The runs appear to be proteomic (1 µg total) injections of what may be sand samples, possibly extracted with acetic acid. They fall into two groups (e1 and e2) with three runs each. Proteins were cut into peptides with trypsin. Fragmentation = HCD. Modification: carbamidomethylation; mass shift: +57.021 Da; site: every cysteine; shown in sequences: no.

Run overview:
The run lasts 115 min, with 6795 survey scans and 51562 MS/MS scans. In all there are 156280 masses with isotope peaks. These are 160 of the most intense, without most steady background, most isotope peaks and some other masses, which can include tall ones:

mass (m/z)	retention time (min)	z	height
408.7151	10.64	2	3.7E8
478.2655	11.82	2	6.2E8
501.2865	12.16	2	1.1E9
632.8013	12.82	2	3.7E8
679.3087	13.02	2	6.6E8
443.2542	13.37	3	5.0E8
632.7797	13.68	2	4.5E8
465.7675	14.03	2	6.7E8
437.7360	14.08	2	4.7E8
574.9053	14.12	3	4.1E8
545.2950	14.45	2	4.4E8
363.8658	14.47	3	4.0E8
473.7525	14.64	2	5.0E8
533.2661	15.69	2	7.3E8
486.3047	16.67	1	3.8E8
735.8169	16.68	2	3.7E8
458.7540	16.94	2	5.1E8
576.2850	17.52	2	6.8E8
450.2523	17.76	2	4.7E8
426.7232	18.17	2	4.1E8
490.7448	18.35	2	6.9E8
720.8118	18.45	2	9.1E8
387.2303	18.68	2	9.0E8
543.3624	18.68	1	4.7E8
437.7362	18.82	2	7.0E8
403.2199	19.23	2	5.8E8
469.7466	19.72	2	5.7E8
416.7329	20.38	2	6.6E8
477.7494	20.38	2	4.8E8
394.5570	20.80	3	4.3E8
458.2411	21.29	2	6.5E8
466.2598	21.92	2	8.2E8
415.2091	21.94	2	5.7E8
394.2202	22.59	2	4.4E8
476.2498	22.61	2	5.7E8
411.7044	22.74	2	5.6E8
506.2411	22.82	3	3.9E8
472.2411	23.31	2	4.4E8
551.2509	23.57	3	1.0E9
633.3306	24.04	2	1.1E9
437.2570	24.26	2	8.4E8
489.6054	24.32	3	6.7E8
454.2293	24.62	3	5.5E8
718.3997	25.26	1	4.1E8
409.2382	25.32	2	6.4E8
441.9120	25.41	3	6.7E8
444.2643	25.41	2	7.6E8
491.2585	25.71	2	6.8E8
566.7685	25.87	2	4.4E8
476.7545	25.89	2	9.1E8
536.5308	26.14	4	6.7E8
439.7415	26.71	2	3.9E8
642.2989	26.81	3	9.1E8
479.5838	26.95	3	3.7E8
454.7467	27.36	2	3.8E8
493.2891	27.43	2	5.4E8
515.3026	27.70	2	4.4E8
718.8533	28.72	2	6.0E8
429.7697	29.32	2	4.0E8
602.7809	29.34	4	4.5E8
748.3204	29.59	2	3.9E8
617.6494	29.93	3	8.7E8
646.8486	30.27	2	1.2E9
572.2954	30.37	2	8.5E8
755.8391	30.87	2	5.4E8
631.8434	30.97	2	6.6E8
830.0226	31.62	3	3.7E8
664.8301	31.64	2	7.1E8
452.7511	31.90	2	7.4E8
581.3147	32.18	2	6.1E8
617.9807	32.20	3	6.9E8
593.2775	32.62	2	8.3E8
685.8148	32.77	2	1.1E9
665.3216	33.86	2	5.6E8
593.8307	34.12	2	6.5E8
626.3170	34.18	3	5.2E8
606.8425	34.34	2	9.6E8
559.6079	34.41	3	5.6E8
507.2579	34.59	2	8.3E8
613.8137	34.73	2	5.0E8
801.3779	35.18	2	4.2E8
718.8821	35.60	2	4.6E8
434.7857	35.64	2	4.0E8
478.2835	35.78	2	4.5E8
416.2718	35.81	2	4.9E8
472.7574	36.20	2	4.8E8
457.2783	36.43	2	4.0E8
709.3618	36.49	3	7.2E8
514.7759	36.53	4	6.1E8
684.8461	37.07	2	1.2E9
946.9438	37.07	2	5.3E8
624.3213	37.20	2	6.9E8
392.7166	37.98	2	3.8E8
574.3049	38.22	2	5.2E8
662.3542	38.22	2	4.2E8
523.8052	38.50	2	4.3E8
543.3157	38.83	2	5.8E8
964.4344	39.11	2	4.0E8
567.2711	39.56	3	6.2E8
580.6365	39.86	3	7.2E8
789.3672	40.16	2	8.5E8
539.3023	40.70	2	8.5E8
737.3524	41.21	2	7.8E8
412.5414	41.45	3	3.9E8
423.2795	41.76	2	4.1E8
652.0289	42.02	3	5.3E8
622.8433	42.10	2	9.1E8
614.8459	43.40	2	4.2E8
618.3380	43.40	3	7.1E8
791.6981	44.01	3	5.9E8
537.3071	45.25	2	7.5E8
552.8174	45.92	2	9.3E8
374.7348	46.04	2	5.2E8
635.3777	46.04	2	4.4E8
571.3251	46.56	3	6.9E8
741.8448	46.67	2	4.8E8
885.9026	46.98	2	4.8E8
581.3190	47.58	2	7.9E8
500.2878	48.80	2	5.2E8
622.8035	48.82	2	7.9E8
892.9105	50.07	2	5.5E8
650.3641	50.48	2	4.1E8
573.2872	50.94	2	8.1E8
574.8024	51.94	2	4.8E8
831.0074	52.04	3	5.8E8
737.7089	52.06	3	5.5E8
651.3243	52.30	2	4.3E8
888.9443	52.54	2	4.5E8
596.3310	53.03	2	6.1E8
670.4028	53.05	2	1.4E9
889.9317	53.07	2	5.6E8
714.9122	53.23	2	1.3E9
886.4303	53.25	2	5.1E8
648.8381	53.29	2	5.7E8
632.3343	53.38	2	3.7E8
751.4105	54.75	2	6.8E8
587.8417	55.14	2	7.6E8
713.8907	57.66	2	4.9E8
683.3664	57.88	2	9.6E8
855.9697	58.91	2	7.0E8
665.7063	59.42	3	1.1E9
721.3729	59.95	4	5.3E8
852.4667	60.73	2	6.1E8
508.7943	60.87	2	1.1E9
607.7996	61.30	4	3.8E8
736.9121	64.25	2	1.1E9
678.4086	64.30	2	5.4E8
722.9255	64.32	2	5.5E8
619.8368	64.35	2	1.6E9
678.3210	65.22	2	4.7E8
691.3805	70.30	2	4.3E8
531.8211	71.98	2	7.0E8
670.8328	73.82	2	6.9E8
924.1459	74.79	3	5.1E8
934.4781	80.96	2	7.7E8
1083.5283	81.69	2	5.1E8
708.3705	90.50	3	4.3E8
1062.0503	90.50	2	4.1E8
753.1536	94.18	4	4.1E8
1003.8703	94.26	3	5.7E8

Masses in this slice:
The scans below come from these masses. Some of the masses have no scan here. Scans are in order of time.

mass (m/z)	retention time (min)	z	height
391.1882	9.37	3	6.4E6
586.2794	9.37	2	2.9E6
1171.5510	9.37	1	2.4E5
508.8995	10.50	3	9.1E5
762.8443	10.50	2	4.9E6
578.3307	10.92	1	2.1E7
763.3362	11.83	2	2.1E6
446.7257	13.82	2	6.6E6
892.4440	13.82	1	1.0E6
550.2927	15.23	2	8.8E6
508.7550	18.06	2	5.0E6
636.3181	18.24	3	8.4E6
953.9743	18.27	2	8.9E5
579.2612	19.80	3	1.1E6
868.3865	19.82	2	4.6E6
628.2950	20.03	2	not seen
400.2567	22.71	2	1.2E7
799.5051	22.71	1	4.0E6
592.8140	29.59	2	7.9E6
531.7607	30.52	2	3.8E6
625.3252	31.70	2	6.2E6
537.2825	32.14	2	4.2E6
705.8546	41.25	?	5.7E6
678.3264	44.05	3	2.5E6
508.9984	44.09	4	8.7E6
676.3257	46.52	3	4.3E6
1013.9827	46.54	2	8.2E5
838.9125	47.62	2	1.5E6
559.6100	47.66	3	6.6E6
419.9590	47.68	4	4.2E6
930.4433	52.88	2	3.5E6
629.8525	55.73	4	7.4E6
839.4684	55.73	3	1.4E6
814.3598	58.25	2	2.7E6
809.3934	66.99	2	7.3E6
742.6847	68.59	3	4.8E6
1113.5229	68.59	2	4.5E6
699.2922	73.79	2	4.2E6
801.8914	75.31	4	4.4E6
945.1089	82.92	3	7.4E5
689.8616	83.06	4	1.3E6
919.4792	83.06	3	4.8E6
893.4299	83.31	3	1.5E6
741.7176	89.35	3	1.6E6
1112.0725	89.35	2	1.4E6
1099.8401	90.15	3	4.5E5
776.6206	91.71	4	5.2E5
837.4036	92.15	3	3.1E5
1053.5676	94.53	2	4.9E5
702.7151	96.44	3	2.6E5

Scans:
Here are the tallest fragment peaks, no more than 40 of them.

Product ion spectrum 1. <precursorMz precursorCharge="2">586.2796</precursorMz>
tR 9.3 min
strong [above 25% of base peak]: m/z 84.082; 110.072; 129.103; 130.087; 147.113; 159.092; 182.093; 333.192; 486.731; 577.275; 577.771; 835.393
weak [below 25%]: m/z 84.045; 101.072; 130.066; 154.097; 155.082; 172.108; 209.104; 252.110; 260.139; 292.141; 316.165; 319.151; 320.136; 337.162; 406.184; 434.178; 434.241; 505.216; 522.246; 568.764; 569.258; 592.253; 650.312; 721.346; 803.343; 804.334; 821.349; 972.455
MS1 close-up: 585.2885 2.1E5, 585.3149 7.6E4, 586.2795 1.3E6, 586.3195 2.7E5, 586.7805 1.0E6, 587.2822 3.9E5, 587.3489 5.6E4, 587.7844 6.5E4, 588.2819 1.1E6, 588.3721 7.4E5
Top candidate: QAHNASETWK
Reliability: 0.99
Annotation: imm H = 110.07, imm W = 159.09, y1 = 147.11, precursor-NH3++ = 577.77, y1-H2O = 129.10, y8++ = 486.73, y1-NH3 = 130.09, imm K-NH3 = 84.08, precursor-H2O++ = 577.28, y7 = 835.39, y2 = 333.19, b2-H2O = 182.09, b3-NH3 = 320.14, y8 = 972.46, y6 = 721.35, y3 = 434.24, b5-NH3 = 505.22, b4-NH3 = 434.18, b3 = 337.16, b5 = 522.25, internal-HN = 252.11, y5 = 650.31, b3-H2O = 319.15, b8-H2O = 821.35, imm E-H2O = 84.05, a2 = 172.11, internal-AH = 209.10, a1 = 101.07, y2-NH3 = 316.17, b6-NH3 = 592.25

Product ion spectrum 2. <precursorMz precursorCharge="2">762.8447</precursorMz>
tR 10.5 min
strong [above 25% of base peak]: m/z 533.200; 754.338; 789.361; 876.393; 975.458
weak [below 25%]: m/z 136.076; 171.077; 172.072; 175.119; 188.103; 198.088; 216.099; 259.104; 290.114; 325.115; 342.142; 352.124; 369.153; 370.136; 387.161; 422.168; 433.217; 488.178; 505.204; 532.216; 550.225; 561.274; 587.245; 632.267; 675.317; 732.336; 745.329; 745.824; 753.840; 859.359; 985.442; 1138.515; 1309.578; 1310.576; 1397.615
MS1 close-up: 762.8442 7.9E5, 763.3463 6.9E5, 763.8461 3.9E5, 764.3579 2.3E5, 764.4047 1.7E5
Top candidate: QSGNYVSGGNGAGSGGR
Reliability: 0.99
Annotation: y11 = 876.39, b5-NH3 = 533.20, y12 = 975.46, precursor-NH3++ = 754.34, y10 = 789.36, precursor-H2O++ = 753.84, b4-NH3 = 370.14, y13 = 1138.52, y9 = 732.34, y11-NH3 = 859.36, y5 = 433.22, y7 = 561.27, imm Y = 136.08, b2 = 216.10, y15 iso1 = 1310.58, b4-H2O = 369.15, b2-H2O = 198.09, internal-GN = 172.07, b5-H2O = 532.22, y15 = 1309.58, internal-SGNY = 422.17, internal-SGN = 259.10, b6-NH3 = 632.27, b4 = 387.16, y8 = 675.32, a2 = 188.10, b5 = 550.23, y1 = 175.12

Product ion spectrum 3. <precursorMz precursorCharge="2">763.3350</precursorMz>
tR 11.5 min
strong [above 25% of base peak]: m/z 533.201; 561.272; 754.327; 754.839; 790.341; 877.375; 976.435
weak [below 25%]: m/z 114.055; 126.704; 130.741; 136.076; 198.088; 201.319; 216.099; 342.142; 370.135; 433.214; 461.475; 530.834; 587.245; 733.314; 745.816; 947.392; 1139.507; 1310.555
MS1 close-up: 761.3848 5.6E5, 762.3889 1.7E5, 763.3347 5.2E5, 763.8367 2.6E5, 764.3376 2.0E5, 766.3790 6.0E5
Relative to scan 2, the neutral mass is about 0.98 Da heavier. Shared peaks include scan 2's b2, y5 and y7. Moved by the same mass: scan 2's y9 to 733.31, y10 to 790.34, y11 to 877.38, y12 to 976.44, y13 to 1139.51.
Top candidate: QSGNYVSGGN[Deamidated]GAGSGGR
Reliability: 0.98
Annotation: y11 = 877.38, b5-NH3 = 533.20, y7 = 561.27, y10 = 790.34, y12 = 976.44, precursor-H2O++ = 754.33, b4-NH3 = 370.14, imm Y = 136.08, y13 = 1139.51, b2 = 216.10, y15 = 1310.56, b10-H2O = 947.39, y5 = 433.21, y9 = 733.31, b2-H2O = 198.09

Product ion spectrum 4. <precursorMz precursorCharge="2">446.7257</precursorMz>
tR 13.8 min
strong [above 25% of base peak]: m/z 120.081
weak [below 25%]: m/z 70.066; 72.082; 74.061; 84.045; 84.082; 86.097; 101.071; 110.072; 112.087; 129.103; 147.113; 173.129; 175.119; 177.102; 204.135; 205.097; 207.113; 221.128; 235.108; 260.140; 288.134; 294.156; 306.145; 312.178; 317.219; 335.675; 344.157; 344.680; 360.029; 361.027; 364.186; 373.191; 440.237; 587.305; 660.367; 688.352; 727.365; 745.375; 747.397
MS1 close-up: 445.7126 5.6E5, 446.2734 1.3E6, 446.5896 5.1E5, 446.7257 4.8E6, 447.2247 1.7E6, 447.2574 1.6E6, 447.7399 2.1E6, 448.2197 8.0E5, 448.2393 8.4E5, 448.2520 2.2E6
Top candidate: FGTFQHR
Reliability: 0.99
Annotation: imm F = 120.08, y1 = 175.12, y6 = 745.38, y4 = 587.31, y3 = 440.24, b2 = 205.10, y2 = 312.18, imm T = 74.06, a2 = 177.10, y5 = 688.35, imm Q-NH3 = 84.05, imm Q = 101.07, y6-H2O++ = 364.19, y4++ = 294.16, y5-H2O++ = 335.68, y6++ = 373.19, imm H = 110.07, b3-H2O = 288.13, y5++ = 344.68, y6-H2O = 727.37, b3 = 306.15, imm R-NH3 = 112.09

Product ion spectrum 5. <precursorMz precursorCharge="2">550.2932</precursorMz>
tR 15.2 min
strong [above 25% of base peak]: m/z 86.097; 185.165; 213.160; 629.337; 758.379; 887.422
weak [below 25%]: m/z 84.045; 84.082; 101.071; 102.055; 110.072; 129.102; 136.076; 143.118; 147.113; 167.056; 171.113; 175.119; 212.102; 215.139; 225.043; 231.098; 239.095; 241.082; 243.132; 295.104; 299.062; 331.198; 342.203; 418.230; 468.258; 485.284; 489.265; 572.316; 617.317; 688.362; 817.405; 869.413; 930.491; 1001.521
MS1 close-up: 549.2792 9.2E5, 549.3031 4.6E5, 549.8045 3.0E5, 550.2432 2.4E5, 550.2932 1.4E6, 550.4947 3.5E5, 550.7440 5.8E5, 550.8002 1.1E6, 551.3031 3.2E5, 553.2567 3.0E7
Top candidate: VIEEGSPNVR
Reliability: 0.99
Annotation: imm L/I = 86.10, a2 = 185.17, y8 = 887.42, y6 = 629.34, y7 = 758.38, b2 = 213.16, y4 = 485.28, y1 = 175.12, internal-IE = 243.13, internal-IE-CO = 215.14, imm E-H2O = 84.05, y8-H2O = 869.41, imm E = 102.06, y4-NH3 = 468.26, y5 = 572.32, internal-PN = 212.10, b3 = 342.20

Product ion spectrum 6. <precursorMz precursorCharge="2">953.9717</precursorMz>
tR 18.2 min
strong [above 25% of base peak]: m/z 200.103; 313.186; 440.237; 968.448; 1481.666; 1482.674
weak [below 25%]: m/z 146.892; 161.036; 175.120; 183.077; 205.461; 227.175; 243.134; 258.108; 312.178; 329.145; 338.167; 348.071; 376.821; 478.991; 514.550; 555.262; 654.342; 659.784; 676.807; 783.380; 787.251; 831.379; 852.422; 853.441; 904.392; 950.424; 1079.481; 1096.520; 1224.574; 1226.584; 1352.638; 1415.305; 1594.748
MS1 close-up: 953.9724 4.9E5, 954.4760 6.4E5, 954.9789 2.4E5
Top candidate: AQIIEQQQGQEVDQHR
Reliability: 0.99
Annotation: b2 = 200.10, b3 = 313.19, y3 = 440.24, y8 = 968.45, y12 iso1 = 1482.67, y12 = 1481.67, y9 = 1096.52, y11 = 1352.64, y13 = 1594.75, y4 = 555.26, y2 = 312.18, y1 = 175.12, y9-NH3 = 1079.48, y5 = 654.34, y10 = 1224.57, y6 = 783.38, b2-NH3 = 183.08, y11++ = 676.81, internal-II = 227.18, internal-IE = 243.13, internal-EQ = 258.11

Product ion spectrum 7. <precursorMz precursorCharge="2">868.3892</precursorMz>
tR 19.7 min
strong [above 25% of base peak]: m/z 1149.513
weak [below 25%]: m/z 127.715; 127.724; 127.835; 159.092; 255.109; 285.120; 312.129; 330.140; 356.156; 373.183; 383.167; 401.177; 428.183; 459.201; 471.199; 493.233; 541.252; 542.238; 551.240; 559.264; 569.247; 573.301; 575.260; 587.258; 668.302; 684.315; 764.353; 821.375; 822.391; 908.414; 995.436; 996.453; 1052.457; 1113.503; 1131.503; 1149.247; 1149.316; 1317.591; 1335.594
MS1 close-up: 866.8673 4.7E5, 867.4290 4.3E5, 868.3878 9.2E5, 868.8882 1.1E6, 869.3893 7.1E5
Top candidate: AGSGGAWPGSSGPSSSGSSR
Reliability: 0.90
Annotation: y13 = 1149.51, b6-H2O = 383.17, b7 = 587.26, y13++ = 575.26, a7 = 559.26, b7-H2O = 569.25, y10 = 908.41, y12 = 1052.46, y14++ = 668.30, imm W = 159.09, b6 = 401.18, y14 = 1335.59, y9 = 821.38, y13-H2O = 1131.50, y8 = 764.35, a6 = 373.18, b5 = 330.14, b5-H2O = 312.13, y5 = 493.23, y11 = 995.44, b8 = 684.32, y14-H2O = 1317.59, b4-H2O = 255.11

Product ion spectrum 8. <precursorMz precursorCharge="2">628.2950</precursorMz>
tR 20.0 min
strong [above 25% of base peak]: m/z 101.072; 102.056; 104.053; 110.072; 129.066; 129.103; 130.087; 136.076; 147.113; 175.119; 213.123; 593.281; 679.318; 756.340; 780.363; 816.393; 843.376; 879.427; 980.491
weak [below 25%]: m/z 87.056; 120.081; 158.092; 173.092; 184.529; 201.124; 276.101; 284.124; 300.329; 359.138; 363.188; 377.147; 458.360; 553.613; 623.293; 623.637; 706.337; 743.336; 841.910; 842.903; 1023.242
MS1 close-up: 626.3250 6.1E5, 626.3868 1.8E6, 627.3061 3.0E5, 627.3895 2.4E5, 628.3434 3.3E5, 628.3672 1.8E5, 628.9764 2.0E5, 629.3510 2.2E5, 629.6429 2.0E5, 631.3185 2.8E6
Top candidate: SGMTVTSNATMR
Reliability: 0.90
Annotation: y1 = 175.12, y7 = 780.36, imm M = 104.05, y8 = 879.43, y6 = 679.32, y9 = 980.49, y1-NH3 = 158.09, b4-H2O = 359.14, imm N = 87.06, b3 = 276.10, b4 = 377.15

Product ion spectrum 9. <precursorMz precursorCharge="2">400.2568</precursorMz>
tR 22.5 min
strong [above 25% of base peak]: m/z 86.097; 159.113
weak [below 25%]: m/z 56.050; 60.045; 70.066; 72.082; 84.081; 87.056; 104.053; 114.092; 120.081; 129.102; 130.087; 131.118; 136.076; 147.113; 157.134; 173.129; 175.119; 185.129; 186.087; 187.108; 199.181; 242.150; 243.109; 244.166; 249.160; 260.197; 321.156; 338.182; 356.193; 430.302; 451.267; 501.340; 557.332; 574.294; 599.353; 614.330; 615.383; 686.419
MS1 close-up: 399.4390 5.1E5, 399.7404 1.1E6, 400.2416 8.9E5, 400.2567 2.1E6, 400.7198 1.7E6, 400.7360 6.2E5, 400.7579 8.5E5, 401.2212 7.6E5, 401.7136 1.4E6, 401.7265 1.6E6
Top candidate: LANAGLLK
Reliability: 0.95
Annotation: imm L/I = 86.10, a2 = 157.13, y7 = 686.42, y1 = 147.11, y1-H2O = 129.10, b2 = 185.13, internal-NAG = 243.11, imm K-NH3 = 84.08, imm N = 87.06, y2 = 260.20, y6 = 615.38, internal-AN = 186.09, internal-AGL = 242.15, y1-NH3 = 130.09, internal-NAGL = 356.19, y4 = 430.30, y5 = 501.34

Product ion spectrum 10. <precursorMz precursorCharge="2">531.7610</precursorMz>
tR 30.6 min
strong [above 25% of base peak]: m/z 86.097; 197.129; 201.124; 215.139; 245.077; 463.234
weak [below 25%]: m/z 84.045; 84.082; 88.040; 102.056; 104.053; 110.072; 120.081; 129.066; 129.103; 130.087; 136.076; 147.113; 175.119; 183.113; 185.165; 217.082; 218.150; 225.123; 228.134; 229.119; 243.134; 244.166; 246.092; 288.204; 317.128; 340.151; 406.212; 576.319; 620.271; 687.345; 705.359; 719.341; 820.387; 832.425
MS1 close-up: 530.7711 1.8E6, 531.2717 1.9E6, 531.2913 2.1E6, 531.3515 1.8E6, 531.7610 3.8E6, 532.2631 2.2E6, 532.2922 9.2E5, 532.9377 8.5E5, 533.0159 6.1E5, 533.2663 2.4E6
Top candidate: EIDELGGMAK
Reliability: 0.99
Annotation: imm L/I = 86.10, a2 = 215.14, y2-NH3 = 201.12, y5 = 463.23, internal-DE = 245.08, y8 = 820.39, y6 = 576.32, a1 = 102.06, y1 = 147.11, internal-ID = 229.12, y1-H2O = 129.10, imm E-H2O = 84.05, y2 = 218.15, b2-H2O = 225.12, imm K-NH3 = 84.08, b3-H2O = 340.15, y1-NH3 = 130.09, internal-DE-CO = 217.08, imm D = 88.04, imm M = 104.05, y7 = 705.36, internal-GGM = 246.09, y4 = 406.21, b2 = 243.13, internal-GGMA = 317.13, internal-LGG = 228.13, y7-H2O = 687.35

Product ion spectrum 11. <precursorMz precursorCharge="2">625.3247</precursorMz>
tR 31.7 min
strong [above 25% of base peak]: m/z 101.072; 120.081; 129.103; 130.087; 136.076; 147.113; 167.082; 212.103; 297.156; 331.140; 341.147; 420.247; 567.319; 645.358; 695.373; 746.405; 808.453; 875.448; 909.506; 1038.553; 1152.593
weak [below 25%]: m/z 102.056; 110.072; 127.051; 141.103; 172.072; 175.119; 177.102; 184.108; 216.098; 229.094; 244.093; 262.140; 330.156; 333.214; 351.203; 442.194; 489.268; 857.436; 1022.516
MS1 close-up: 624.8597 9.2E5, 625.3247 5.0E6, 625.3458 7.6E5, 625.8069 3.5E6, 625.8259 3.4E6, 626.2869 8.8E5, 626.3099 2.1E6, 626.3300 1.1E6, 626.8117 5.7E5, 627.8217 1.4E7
Top candidate: PNETLQFSSVK
Reliability: 0.99
Annotation: y1-H2O = 129.10, b2 = 212.10, y1 = 147.11, imm F = 120.08, y1-NH3 = 130.09, y10 = 1152.59, b3 = 341.15, y7 = 808.45, y9 = 1038.55, y8 = 909.51, y4 = 420.25, y6 = 695.37, y5 = 567.32, imm Q = 101.07, a2 = 184.11, imm E = 102.06, internal-NE-CO = 216.10, internal-NE = 244.09, y3 = 333.21, b4 = 442.19

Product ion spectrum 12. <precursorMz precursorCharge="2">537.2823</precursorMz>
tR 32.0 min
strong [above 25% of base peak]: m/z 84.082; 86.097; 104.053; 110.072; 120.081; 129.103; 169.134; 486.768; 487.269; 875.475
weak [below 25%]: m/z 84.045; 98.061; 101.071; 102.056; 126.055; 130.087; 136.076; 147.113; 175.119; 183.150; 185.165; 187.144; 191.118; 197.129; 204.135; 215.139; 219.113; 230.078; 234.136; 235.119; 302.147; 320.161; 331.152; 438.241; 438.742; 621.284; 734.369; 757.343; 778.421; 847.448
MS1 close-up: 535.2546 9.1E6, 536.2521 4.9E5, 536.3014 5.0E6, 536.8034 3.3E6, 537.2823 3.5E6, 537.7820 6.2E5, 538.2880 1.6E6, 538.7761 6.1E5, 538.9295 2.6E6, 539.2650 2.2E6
Top candidate: HPNFNFIGK
Reliability: 0.99
Annotation: imm L/I = 86.10, imm H = 110.07, imm F = 120.08, imm K-NH3 = 84.08, y1-H2O = 129.10, y2 = 204.14, b2 = 235.12, y1 = 147.11, y1-NH3 = 130.09, b3-H2O = 331.15, b6 = 757.34

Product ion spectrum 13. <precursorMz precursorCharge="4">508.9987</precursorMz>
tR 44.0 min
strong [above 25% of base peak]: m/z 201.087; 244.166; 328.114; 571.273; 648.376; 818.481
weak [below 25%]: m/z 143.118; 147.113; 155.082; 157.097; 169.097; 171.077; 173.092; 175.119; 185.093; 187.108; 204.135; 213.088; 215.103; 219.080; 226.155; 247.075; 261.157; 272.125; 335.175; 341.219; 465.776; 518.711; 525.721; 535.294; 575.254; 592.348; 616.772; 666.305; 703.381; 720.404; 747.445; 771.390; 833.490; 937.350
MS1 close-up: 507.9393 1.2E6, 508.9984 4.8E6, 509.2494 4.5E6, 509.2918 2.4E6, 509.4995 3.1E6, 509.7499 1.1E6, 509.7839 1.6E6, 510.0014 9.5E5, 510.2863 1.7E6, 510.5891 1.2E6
Top candidate: VDMEDAHTHLLSLPDDPK
Reliability: 0.90
Annotation: y2 = 244.17, internal-PDD = 328.11, y5 = 571.27, y1 = 147.11, y2-H2O = 226.16, b2 = 215.10, a2 = 187.11, b9++ = 518.71, y7 = 771.39, b10++ = 575.25, b12-H2O++ = 666.31

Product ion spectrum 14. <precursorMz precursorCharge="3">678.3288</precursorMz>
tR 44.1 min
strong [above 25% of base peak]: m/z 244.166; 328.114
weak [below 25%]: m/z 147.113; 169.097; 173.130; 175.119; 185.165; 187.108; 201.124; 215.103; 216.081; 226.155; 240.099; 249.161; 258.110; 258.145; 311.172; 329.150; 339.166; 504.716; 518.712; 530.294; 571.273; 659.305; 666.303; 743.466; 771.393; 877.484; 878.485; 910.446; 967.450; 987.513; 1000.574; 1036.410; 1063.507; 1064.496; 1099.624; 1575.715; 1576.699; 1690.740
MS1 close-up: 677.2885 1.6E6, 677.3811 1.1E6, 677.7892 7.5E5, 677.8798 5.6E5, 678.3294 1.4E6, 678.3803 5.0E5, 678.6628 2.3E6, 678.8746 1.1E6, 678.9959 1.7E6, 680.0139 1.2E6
Same neutral mass as scan 13, in a different charge state and at about the same time. Shared peaks include scan 13's b2, b9++, y1, y2, y5 and y7.
Top candidate: VDMEDAHTHLLSLPDDPK
Reliability: 0.90
Annotation: y2 = 244.17, internal-PDD = 328.11, y5 = 571.27, y1 = 147.11, b2 = 215.10, a2 = 187.11, y2-H2O = 226.16, y7 = 771.39, y17++ = 967.45, b12-H2O++ = 666.30, internal-LS = 201.12, b9++ = 518.71, internal-LS-CO = 173.13, b9 = 1036.41

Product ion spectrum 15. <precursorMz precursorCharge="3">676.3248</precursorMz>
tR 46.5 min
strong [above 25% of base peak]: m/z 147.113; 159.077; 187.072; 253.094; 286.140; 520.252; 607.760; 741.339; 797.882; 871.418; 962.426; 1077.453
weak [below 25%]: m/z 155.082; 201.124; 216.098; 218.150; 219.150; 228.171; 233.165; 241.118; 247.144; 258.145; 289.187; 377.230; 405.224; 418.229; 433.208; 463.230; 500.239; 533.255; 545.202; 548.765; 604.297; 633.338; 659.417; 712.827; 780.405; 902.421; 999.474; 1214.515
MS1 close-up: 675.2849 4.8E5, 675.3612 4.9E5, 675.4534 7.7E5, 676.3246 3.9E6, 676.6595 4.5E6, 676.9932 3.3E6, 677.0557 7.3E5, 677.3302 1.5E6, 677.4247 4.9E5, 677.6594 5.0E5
Top candidate: DAVFIGPLHDPCTADEAAK
Reliability: 0.99
Annotation: y9 = 962.43, b2 = 187.07, b3 = 286.14, y14++ = 741.34, a2 = 159.08, internal-HD = 253.09, y10 = 1077.45, y15++ = 797.88, y11++ = 607.76, y16++ = 871.42, y1 = 147.11, b4 = 433.21, y11 = 1214.52, y4 = 418.23, y2 = 218.15, internal-VF-CO = 219.15, internal-GPLH = 405.22, a3 = 258.15, y13++ = 712.83, y3 = 289.19, y2-NH3 = 201.12, internal-PCTAD = 545.20, internal-PLHD = 463.23, internal-GP = 155.08, internal-VF = 247.14, y5 = 533.26, y6 = 604.30

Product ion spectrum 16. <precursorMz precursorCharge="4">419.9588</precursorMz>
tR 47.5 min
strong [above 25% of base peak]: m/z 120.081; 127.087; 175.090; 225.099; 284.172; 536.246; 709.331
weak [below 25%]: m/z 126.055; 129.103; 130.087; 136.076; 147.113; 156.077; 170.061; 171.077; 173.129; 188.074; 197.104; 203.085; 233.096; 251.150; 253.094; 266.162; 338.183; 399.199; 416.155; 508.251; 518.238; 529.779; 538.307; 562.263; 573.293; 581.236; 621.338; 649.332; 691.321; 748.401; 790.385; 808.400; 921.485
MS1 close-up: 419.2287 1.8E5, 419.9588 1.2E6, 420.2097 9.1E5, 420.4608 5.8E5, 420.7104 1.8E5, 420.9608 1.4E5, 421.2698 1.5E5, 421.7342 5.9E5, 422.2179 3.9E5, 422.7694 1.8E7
Top candidate: AMESLSHLVFYDHK
Reliability: 0.99
Annotation: a2 = 175.09, imm F = 120.08, y2 = 284.17, internal-SH = 225.10, y5 = 709.33, internal-LSH = 338.18, y4 = 562.26, y2-H2O = 266.16, imm Y = 136.08, y6 = 808.40, internal-DH = 253.09, y3 = 399.20, y7 = 921.49, y1 = 147.11, b2 = 203.09, y1-H2O = 129.10, y9++ = 573.29, internal-HL = 251.15, y5-H2O = 691.32, y6-H2O = 790.39, internal-YDH = 416.16, internal-SH-CO = 197.10, y1-NH3 = 130.09, y8++ = 529.78

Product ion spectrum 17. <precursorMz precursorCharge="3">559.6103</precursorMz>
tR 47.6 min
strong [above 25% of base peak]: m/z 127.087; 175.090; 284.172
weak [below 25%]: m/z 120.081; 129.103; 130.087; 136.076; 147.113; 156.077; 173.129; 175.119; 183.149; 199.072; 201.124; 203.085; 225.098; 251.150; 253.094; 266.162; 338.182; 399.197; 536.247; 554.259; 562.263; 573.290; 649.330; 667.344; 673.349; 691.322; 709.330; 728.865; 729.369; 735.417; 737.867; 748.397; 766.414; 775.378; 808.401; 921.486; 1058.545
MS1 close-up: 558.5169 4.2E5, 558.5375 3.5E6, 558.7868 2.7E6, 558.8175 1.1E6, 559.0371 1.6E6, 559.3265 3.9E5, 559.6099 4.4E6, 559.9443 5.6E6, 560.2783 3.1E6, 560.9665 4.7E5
Same neutral mass as scan 16, in a different charge state and at about the same time. Recurring here: that scan's y1, y2, y3, y4, y5, y6, y7 and y9++.
Top candidate: AMESLSHLVFYDHK
Reliability: 0.99
Annotation: a2 = 175.09, y2 = 284.17, b2 = 203.09, imm F = 120.08, y6 = 808.40, y5 = 709.33, y1-H2O = 129.10, y2-H2O = 266.16, internal-SH = 225.10, y7 = 921.49, y1 = 147.11, y12-H2O++ iso1 = 729.37, internal-LSH = 338.18, imm Y = 136.08, y12-H2O++ = 728.87, y12++ = 737.87, y1-NH3 = 130.09, y11++ = 673.35, internal-HL = 251.15, y4 = 562.26, internal-SL-CO = 173.13, y9++ = 573.29, y3 = 399.20, y5-H2O = 691.32, internal-DH = 253.09, y8 = 1058.55, internal-SL = 201.12

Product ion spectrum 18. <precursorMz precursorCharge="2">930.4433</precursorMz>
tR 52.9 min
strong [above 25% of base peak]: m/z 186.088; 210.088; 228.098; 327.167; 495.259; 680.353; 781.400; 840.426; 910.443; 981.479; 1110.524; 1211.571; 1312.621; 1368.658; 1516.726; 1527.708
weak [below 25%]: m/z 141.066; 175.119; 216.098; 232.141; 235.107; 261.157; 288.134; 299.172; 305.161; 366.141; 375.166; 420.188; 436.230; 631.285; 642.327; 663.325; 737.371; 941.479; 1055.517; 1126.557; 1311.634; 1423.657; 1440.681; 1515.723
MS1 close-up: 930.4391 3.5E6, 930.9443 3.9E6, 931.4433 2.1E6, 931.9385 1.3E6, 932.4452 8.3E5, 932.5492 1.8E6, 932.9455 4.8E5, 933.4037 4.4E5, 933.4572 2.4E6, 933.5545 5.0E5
Top candidate: GGAFSQTTEAETPFGFGR
Reliability: 0.90
Annotation: y6 = 680.35, y12 = 1312.62, y11 = 1211.57, y9 = 981.48, y7 = 781.40, y10 = 1110.52, y14 = 1527.71, y8 = 910.44, b3 = 186.09, y4 = 436.23, y13 = 1440.68, y2 = 232.14, internal-SQ = 216.10, y6-NH3 = 663.33, b5 = 420.19, y13-NH3 = 1423.66, y1 = 175.12, b7-H2O = 631.29, internal-FS = 235.11

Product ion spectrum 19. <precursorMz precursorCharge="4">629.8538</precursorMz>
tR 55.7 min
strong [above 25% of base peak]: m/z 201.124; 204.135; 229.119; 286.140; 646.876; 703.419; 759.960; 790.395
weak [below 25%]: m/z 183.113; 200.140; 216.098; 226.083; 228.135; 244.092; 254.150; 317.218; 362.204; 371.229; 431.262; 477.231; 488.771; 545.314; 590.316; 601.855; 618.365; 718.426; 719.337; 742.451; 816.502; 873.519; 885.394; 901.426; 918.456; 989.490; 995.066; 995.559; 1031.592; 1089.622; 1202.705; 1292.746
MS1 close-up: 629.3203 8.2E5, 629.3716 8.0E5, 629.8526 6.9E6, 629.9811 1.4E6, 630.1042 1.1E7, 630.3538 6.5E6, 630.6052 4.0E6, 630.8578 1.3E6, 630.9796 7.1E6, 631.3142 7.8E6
Top candidate: VEGLENENLLIGSHLRPTINIGK
Reliability: 0.99
Annotation: y13++ = 703.42, y12++ = 646.88, y14++ = 759.96, a2 = 201.12, b2 = 229.12, y2 = 204.14, b3 = 286.14, y16++ = 873.52, internal-EN = 244.09, y15++ = 816.50, y12 = 1292.75, y18++ iso1 = 995.56, b8 = 885.39, internal-NL-CO = 200.14, y3 = 317.22, internal-EN-CO = 216.10, internal-EN-H2O = 226.08, internal-NL = 228.14, y7 = 742.45, y4 = 431.26, y18++ = 995.07, y11++ = 618.37, internal-LIGS = 371.23

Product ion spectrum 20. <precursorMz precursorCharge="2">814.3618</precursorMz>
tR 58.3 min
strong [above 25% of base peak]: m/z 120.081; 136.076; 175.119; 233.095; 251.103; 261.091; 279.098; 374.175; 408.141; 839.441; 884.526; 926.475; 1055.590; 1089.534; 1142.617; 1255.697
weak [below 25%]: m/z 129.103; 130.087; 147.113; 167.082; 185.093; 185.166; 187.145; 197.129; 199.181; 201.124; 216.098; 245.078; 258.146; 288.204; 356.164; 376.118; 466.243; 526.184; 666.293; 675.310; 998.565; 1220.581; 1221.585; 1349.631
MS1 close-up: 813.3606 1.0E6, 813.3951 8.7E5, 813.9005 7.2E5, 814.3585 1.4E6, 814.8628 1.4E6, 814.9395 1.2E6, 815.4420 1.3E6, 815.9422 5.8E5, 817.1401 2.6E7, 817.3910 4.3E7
Top candidate: YDEMYSPYLGSFR
Reliability: 0.99
Annotation: b2-H2O = 261.09, imm Y = 136.08, y7 = 839.44, y8 = 926.48, b3 = 408.14, b2 = 279.10, y9 = 1089.53, y1 = 175.12, a2 = 251.10, imm F = 120.08, internal-DE = 245.08, internal-SP = 185.09, y11++ = 675.31, y10 iso1 = 1221.59, y4 = 466.24, y10 = 1220.58, y11 = 1349.63, internal-SP-H2O = 167.08, internal-DEM = 376.12, internal-LGS = 258.15
Apparently also in the isolation window: EMLISGNPSEVALLR (2+), giving y2 = 288.20, b3 = 374.18, y8 = 884.53, y9 = 998.57, y10 = 1055.59, y11 = 1142.62, y12 = 1255.70

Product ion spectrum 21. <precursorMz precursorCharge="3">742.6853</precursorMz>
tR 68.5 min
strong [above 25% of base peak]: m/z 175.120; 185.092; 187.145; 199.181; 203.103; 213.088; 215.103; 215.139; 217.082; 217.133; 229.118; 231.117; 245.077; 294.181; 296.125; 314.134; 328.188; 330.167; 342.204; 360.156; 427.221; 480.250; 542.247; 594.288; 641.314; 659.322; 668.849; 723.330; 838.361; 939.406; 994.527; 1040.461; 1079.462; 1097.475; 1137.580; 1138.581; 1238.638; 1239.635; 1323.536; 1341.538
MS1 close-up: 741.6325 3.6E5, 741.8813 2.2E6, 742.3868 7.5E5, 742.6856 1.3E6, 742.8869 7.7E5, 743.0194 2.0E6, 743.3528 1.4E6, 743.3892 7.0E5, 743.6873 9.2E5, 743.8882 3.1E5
Top candidate: ETTLDVLLDEGTTDENGEFK
Reliability: 0.99
Annotation: y8 = 939.41, y7 = 838.36, y10 = 1097.48, b5-H2O = 542.25, internal-LDV = 328.19, y6 = 723.33, internal-DE = 245.08, y2 = 294.18, b6-H2O = 641.31, internal-TLD = 330.17, y5 = 594.29, internal-LD = 229.12, y12-H2O = 1323.54, b3-H2O = 314.13, b4-H2O = 427.22, internal-TL-CO = 187.15, internal-TL = 215.14, y10-H2O = 1079.46, internal-TD = 217.08, internal-DV = 215.10, y9 = 1040.46, b6 = 659.32, y12 = 1341.54, y4 = 480.25, a2 = 203.10, internal-LLD = 342.20, b2-H2O = 213.09

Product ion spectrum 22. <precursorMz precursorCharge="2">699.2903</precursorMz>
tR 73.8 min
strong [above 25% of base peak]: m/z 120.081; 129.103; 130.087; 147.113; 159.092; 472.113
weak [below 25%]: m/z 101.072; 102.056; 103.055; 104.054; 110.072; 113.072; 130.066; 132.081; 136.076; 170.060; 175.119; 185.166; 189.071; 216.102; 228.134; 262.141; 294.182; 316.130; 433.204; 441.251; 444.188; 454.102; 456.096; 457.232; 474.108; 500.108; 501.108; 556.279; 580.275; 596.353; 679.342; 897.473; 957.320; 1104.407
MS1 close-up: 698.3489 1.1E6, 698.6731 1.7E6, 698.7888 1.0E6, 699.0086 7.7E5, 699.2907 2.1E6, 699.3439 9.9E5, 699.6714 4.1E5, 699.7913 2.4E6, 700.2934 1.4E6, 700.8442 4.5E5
Top candidate: unassigned

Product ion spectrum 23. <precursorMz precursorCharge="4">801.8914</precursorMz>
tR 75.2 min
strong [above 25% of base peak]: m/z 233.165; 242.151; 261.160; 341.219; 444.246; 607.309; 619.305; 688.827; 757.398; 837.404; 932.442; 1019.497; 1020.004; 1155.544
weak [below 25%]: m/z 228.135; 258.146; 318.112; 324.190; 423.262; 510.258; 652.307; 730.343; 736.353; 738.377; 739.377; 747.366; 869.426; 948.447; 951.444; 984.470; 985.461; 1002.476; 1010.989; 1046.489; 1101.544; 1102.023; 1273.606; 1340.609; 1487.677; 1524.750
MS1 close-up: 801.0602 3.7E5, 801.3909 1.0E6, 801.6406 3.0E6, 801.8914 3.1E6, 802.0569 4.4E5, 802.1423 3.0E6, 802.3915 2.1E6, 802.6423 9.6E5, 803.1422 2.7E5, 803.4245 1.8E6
Top candidate: LFASDTANQAATNAVQIFGGAGFNTEYPAEK via the M+1 peak
Reliability: 0.90
Annotation: y4 = 444.25, a2 = 233.17, y5 = 607.31, internal-VQI = 341.22, b10 = 1019.50, b2 = 261.16, internal-QI = 242.15, y10 = 1155.54, y7 = 837.40, y8 = 951.44, y2-H2O = 258.15, y13 = 1340.61, y6 = 736.35, y14 = 1487.68, b9 = 948.45, internal-VQ = 228.14

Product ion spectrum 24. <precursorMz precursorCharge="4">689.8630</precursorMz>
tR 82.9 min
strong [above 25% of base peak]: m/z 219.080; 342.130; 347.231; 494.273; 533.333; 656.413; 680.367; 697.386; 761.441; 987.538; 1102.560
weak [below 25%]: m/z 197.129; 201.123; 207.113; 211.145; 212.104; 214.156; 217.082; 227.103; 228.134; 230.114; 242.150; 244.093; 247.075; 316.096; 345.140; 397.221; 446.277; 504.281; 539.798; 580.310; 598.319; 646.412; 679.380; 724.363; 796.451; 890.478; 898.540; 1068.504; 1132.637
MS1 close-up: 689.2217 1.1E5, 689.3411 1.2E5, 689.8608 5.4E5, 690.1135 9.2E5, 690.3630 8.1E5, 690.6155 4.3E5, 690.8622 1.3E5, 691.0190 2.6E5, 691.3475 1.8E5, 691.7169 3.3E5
Top candidate: QLIDQVVQTALSETQDPEDISVTVK
Reliability: 0.90
Annotation: y9 = 987.54, y9++ = 494.27, y10 = 1102.56, y7 = 761.44, b6 = 697.39, y5 = 533.33, y3 = 347.23, b6-NH3 = 680.37, internal-DPE = 342.13, b5 = 598.32, internal-QT-H2O = 212.10, internal-LS = 201.12, internal-QT = 230.11, internal-DQ = 244.09, internal-TQD = 345.14, internal-QV = 228.13, y6 = 646.41, b5-H2O = 580.31, y8 = 890.48, b2 = 242.15, a2 = 214.16, internal-PE = 227.10, b7 = 796.45, internal-SE = 217.08, b6-H2O = 679.38
Apparently also in the isolation window: DMSFEIPIWLK (2+), giving b2 = 247.08, y3 = 446.28, y5 = 656.41, y7 = 898.54, y9 = 1132.64

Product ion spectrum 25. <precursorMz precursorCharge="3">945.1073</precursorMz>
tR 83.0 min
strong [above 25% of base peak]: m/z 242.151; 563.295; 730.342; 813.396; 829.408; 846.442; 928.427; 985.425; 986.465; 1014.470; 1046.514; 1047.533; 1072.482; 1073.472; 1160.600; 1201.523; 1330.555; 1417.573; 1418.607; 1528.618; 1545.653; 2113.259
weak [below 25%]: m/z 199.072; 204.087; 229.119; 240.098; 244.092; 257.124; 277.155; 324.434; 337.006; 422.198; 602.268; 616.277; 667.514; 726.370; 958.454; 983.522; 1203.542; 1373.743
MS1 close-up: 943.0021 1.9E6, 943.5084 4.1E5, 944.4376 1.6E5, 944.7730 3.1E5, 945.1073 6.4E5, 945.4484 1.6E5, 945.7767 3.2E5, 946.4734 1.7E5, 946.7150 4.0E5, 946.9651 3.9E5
Top candidate: QLYDNIVEALQQSEESGDSYGSLMR via the M+1 peak
Reliability: 0.98
Annotation: y7 = 813.40, y10 = 1072.48, y9 = 985.43, y13 = 1417.57, b6-NH3 = 730.34, y11 = 1201.52, y5 = 563.30, b2 = 242.15, y12 = 1330.56, b7-NH3 = 829.41, b9 = 1046.51, y14-NH3 = 1528.62, b7 = 846.44, y14 = 1545.65, y8 = 928.43, y6 = 726.37, b5-H2O = 616.28, b8-NH3 = 958.45, internal-VE = 229.12, internal-LY = 277.16, internal-QQ = 257.12

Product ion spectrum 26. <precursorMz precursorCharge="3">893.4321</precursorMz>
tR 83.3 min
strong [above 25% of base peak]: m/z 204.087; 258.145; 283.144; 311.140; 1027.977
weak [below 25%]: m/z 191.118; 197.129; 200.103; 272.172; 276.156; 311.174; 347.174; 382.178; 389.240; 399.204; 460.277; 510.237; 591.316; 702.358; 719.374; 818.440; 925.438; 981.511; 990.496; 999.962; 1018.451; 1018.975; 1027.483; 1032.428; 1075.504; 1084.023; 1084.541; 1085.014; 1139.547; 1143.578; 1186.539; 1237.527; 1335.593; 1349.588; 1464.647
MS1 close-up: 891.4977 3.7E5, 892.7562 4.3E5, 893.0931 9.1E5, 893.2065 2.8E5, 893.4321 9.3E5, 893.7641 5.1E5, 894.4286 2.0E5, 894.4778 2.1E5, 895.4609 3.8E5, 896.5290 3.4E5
Top candidate: YFAQIGFSQQHM[Oxidation]DKYVQMALEK
Reliability: 0.99
Annotation: a2 = 283.14, b2 = 311.14, y2-H2O = 258.15, internal-AQ = 200.10, y4 = 460.28, y6 = 719.37, y5 = 591.32, y3 = 389.24, b3 = 382.18, internal-FAQ = 347.17, b4 = 510.24, y2 = 276.16, y8 = 981.51, y7 = 818.44, y6-NH3 = 702.36

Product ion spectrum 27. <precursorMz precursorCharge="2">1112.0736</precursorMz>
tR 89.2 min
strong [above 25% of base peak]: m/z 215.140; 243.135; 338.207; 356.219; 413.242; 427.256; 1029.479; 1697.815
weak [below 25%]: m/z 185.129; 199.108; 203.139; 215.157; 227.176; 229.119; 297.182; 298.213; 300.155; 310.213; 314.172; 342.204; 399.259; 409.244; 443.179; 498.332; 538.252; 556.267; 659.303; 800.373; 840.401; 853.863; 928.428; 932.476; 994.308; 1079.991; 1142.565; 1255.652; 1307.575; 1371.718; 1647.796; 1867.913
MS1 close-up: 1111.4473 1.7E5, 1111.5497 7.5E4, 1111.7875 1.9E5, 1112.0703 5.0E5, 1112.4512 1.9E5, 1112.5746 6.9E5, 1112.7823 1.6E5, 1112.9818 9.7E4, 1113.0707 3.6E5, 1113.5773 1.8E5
Top candidate: ELLAVPETDLLTGAYMDMLK
Reliability: 0.90
Annotation: y15 = 1697.82, b3 = 356.22, b2 = 243.14, b4 = 427.26, b3-H2O = 338.21, a2 = 215.14, y9 = 1029.48, internal-PETD = 443.18, y8 = 928.43, y10 = 1142.57, internal-PETDL = 556.27, internal-LA = 185.13, internal-DLL = 342.20, b4-H2O = 409.24, y11 = 1255.65, y6 = 800.37, y17 = 1867.91, internal-DL = 229.12, internal-LL = 227.18, a4 = 399.26, internal-LLA = 298.21, y15-H2O++ = 840.40

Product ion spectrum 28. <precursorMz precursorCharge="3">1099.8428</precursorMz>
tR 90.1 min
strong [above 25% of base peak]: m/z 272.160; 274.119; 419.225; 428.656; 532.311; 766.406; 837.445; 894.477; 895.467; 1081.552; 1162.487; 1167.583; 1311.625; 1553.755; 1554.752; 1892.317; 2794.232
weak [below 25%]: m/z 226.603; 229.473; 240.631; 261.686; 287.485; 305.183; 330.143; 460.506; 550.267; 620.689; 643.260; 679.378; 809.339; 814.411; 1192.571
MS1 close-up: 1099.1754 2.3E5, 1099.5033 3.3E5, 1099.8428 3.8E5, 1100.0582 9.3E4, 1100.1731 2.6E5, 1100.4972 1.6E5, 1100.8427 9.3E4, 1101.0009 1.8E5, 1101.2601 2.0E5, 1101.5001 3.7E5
Top candidate: TTEDSGFAGGFGAASSWLNQGSSWGASFLNSAK via the M+2 peak
Reliability: 0.90
Annotation: y9 = 894.48, y13 = 1311.63, y11 = 1167.58, y7 = 766.41, y15 iso1 = 1554.75, y4 = 419.23, internal-SW = 274.12, y8 = 837.45, y5 = 532.31, y15 = 1553.76, y6 = 679.38, y3 = 305.18, b8 = 809.34

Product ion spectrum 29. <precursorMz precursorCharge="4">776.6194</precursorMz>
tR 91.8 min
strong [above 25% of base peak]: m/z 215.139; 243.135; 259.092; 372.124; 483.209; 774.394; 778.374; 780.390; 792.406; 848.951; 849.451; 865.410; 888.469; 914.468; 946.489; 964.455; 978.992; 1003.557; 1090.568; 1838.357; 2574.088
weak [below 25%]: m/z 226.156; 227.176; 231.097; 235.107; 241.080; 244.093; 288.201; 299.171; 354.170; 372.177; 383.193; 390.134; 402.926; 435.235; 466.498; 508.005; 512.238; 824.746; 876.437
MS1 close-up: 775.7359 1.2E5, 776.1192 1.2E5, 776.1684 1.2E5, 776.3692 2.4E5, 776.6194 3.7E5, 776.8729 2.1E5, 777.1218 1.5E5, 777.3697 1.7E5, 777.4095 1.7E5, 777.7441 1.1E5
Top candidate: ELEEMMPGVEEMIADAVHSAAQVEETKK via the M+2 peak
Reliability: 0.90
Annotation: y22+++ = 780.39, y16++ iso1 = 849.45, a2 = 215.14, y15++ = 792.41, y17++ = 914.47, b4-H2O = 483.21, y16++ = 848.95, y10 = 1090.57, b2 = 243.14, y18++ = 978.99, internal-EEM-H2O = 372.12, y9 = 1003.56, internal-PGVEE = 512.24, internal-PGVE = 383.19, internal-AQV = 299.17, internal-EEM = 390.13, b3-H2O = 354.17, b3 = 372.18

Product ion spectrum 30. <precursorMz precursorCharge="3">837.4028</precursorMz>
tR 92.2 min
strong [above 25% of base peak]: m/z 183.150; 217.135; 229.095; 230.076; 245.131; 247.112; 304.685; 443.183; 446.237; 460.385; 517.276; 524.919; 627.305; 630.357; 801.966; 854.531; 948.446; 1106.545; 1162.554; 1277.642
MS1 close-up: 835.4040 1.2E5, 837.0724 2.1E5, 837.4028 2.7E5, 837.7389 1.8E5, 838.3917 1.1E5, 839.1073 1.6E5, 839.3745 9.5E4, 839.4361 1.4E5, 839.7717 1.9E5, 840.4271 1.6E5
Top candidate: GGDNVASMALALMDGGSSLMLANNAK via the M+2 peak
Reliability: 0.55
Annotation: y6 = 630.36, y4 = 446.24, y5 = 517.28, b3 = 230.08, b5 = 443.18

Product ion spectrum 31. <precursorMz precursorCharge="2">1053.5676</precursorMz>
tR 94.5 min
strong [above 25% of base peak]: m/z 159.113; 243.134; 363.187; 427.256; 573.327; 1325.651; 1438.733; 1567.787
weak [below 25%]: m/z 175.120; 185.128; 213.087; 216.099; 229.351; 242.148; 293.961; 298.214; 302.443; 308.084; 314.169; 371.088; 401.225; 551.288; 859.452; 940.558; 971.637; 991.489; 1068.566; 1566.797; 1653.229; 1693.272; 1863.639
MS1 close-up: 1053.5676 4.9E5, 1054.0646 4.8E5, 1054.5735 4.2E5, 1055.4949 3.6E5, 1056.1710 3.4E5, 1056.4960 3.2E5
Top candidate: ALLELQLGAEELFQTFQR
Reliability: 0.99
Annotation: y11 = 1325.65, y12 = 1438.73, y13 iso1 = 1567.79, b4 = 427.26, internal-LE = 243.13, b3 = 298.21, y13 = 1566.80, y1 = 175.12, internal-LQ = 242.15, b2 = 185.13

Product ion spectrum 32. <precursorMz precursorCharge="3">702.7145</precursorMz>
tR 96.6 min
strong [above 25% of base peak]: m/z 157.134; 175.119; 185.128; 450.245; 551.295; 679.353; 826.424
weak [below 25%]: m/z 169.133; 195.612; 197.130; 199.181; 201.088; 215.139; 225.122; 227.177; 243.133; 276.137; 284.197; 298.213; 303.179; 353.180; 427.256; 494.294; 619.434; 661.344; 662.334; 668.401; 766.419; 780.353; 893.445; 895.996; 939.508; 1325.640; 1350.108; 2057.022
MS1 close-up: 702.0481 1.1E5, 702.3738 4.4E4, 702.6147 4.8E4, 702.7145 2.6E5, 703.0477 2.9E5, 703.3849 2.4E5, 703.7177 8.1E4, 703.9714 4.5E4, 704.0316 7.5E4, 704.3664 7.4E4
Same neutral mass as scan 31, in a different charge state, but 2 min later. Recurring here: scan 31's b2, b3, b4, y1 and y11.
Top candidate: ALLELQLGAEELFQTFQR
Reliability: 0.99
Annotation: y6 = 826.42, y5 = 679.35, y4 = 551.30, y3 = 450.25, a2 = 157.13, y1 = 175.12, b2 = 185.13, internal-LE = 243.13, b4 = 427.26, y5-NH3 = 662.33, y5-H2O = 661.34, y11 = 1325.64, internal-AE = 201.09, b3 = 298.21, b6 = 668.40, internal-LE-CO = 215.14, y7 = 939.51, y2 = 303.18, internal-FQ = 276.14, internal-LL = 227.18, internal-LE-H2O = 225.12, internal-LL-CO = 199.18

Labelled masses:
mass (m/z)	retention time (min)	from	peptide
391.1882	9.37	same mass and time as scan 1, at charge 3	QAHNASETWK
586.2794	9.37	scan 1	QAHNASETWK
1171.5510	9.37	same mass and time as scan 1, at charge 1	QAHNASETWK
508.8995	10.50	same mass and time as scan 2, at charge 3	QSGNYVSGGNGAGSGGR
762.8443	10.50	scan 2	QSGNYVSGGNGAGSGGR
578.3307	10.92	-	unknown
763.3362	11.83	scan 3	QSGNYVSGGN[Deamidated]GAGSGGR
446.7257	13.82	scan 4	FGTFQHR
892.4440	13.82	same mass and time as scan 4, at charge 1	FGTFQHR
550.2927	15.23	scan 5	VIEEGSPNVR
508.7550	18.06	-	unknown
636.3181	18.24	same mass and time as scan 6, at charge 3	AQIIEQQQGQEVDQHR
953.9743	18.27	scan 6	AQIIEQQQGQEVDQHR
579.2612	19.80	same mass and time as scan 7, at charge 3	AGSGGAWPGSSGPSSSGSSR
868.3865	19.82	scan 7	AGSGGAWPGSSGPSSSGSSR
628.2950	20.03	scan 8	SGMTVTSNATMR
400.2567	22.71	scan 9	LANAGLLK
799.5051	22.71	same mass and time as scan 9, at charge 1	LANAGLLK
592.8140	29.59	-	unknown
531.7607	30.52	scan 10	EIDELGGMAK
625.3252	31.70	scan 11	PNETLQFSSVK
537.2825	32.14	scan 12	HPNFNFIGK
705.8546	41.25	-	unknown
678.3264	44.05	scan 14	VDMEDAHTHLLSLPDDPK
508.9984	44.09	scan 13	VDMEDAHTHLLSLPDDPK
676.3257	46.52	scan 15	DAVFIGPLHDPCTADEAAK
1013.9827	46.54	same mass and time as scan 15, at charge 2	DAVFIGPLHDPCTADEAAK
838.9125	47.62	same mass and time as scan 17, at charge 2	AMESLSHLVFYDHK
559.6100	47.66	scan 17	AMESLSHLVFYDHK
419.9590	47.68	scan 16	AMESLSHLVFYDHK
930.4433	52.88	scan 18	GGAFSQTTEAETPFGFGR
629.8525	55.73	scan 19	VEGLENENLLIGSHLRPTINIGK
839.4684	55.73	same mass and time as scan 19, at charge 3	VEGLENENLLIGSHLRPTINIGK
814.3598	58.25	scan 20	YDEMYSPYLGSFR
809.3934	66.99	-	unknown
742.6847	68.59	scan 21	ETTLDVLLDEGTTDENGEFK
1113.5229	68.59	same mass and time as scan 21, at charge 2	ETTLDVLLDEGTTDENGEFK
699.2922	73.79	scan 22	unknown
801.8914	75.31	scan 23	LFASDTANQAATNAVQIFGGAGFNTEYPAEK via the M+1 peak
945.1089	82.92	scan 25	QLYDNIVEALQQSEESGDSYGSLMR via the M+1 peak
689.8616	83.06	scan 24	QLIDQVVQTALSETQDPEDISVTVK
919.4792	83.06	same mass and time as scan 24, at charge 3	QLIDQVVQTALSETQDPEDISVTVK
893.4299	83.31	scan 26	YFAQIGFSQQHM[Oxidation]DKYVQMALEK
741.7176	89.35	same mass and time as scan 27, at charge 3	ELLAVPETDLLTGAYMDMLK
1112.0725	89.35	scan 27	ELLAVPETDLLTGAYMDMLK
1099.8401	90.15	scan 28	TTEDSGFAGGFGAASSWLNQGSSWGASFLNSAK via the M+2 peak
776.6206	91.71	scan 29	ELEEMMPGVEEMIADAVHSAAQVEETKK via the M+2 peak
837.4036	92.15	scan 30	GGDNVASMALALMDGGSSLMLANNAK via the M+2 peak (uncertain)
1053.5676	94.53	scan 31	ALLELQLGAEELFQTFQR
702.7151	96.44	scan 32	ALLELQLGAEELFQTFQR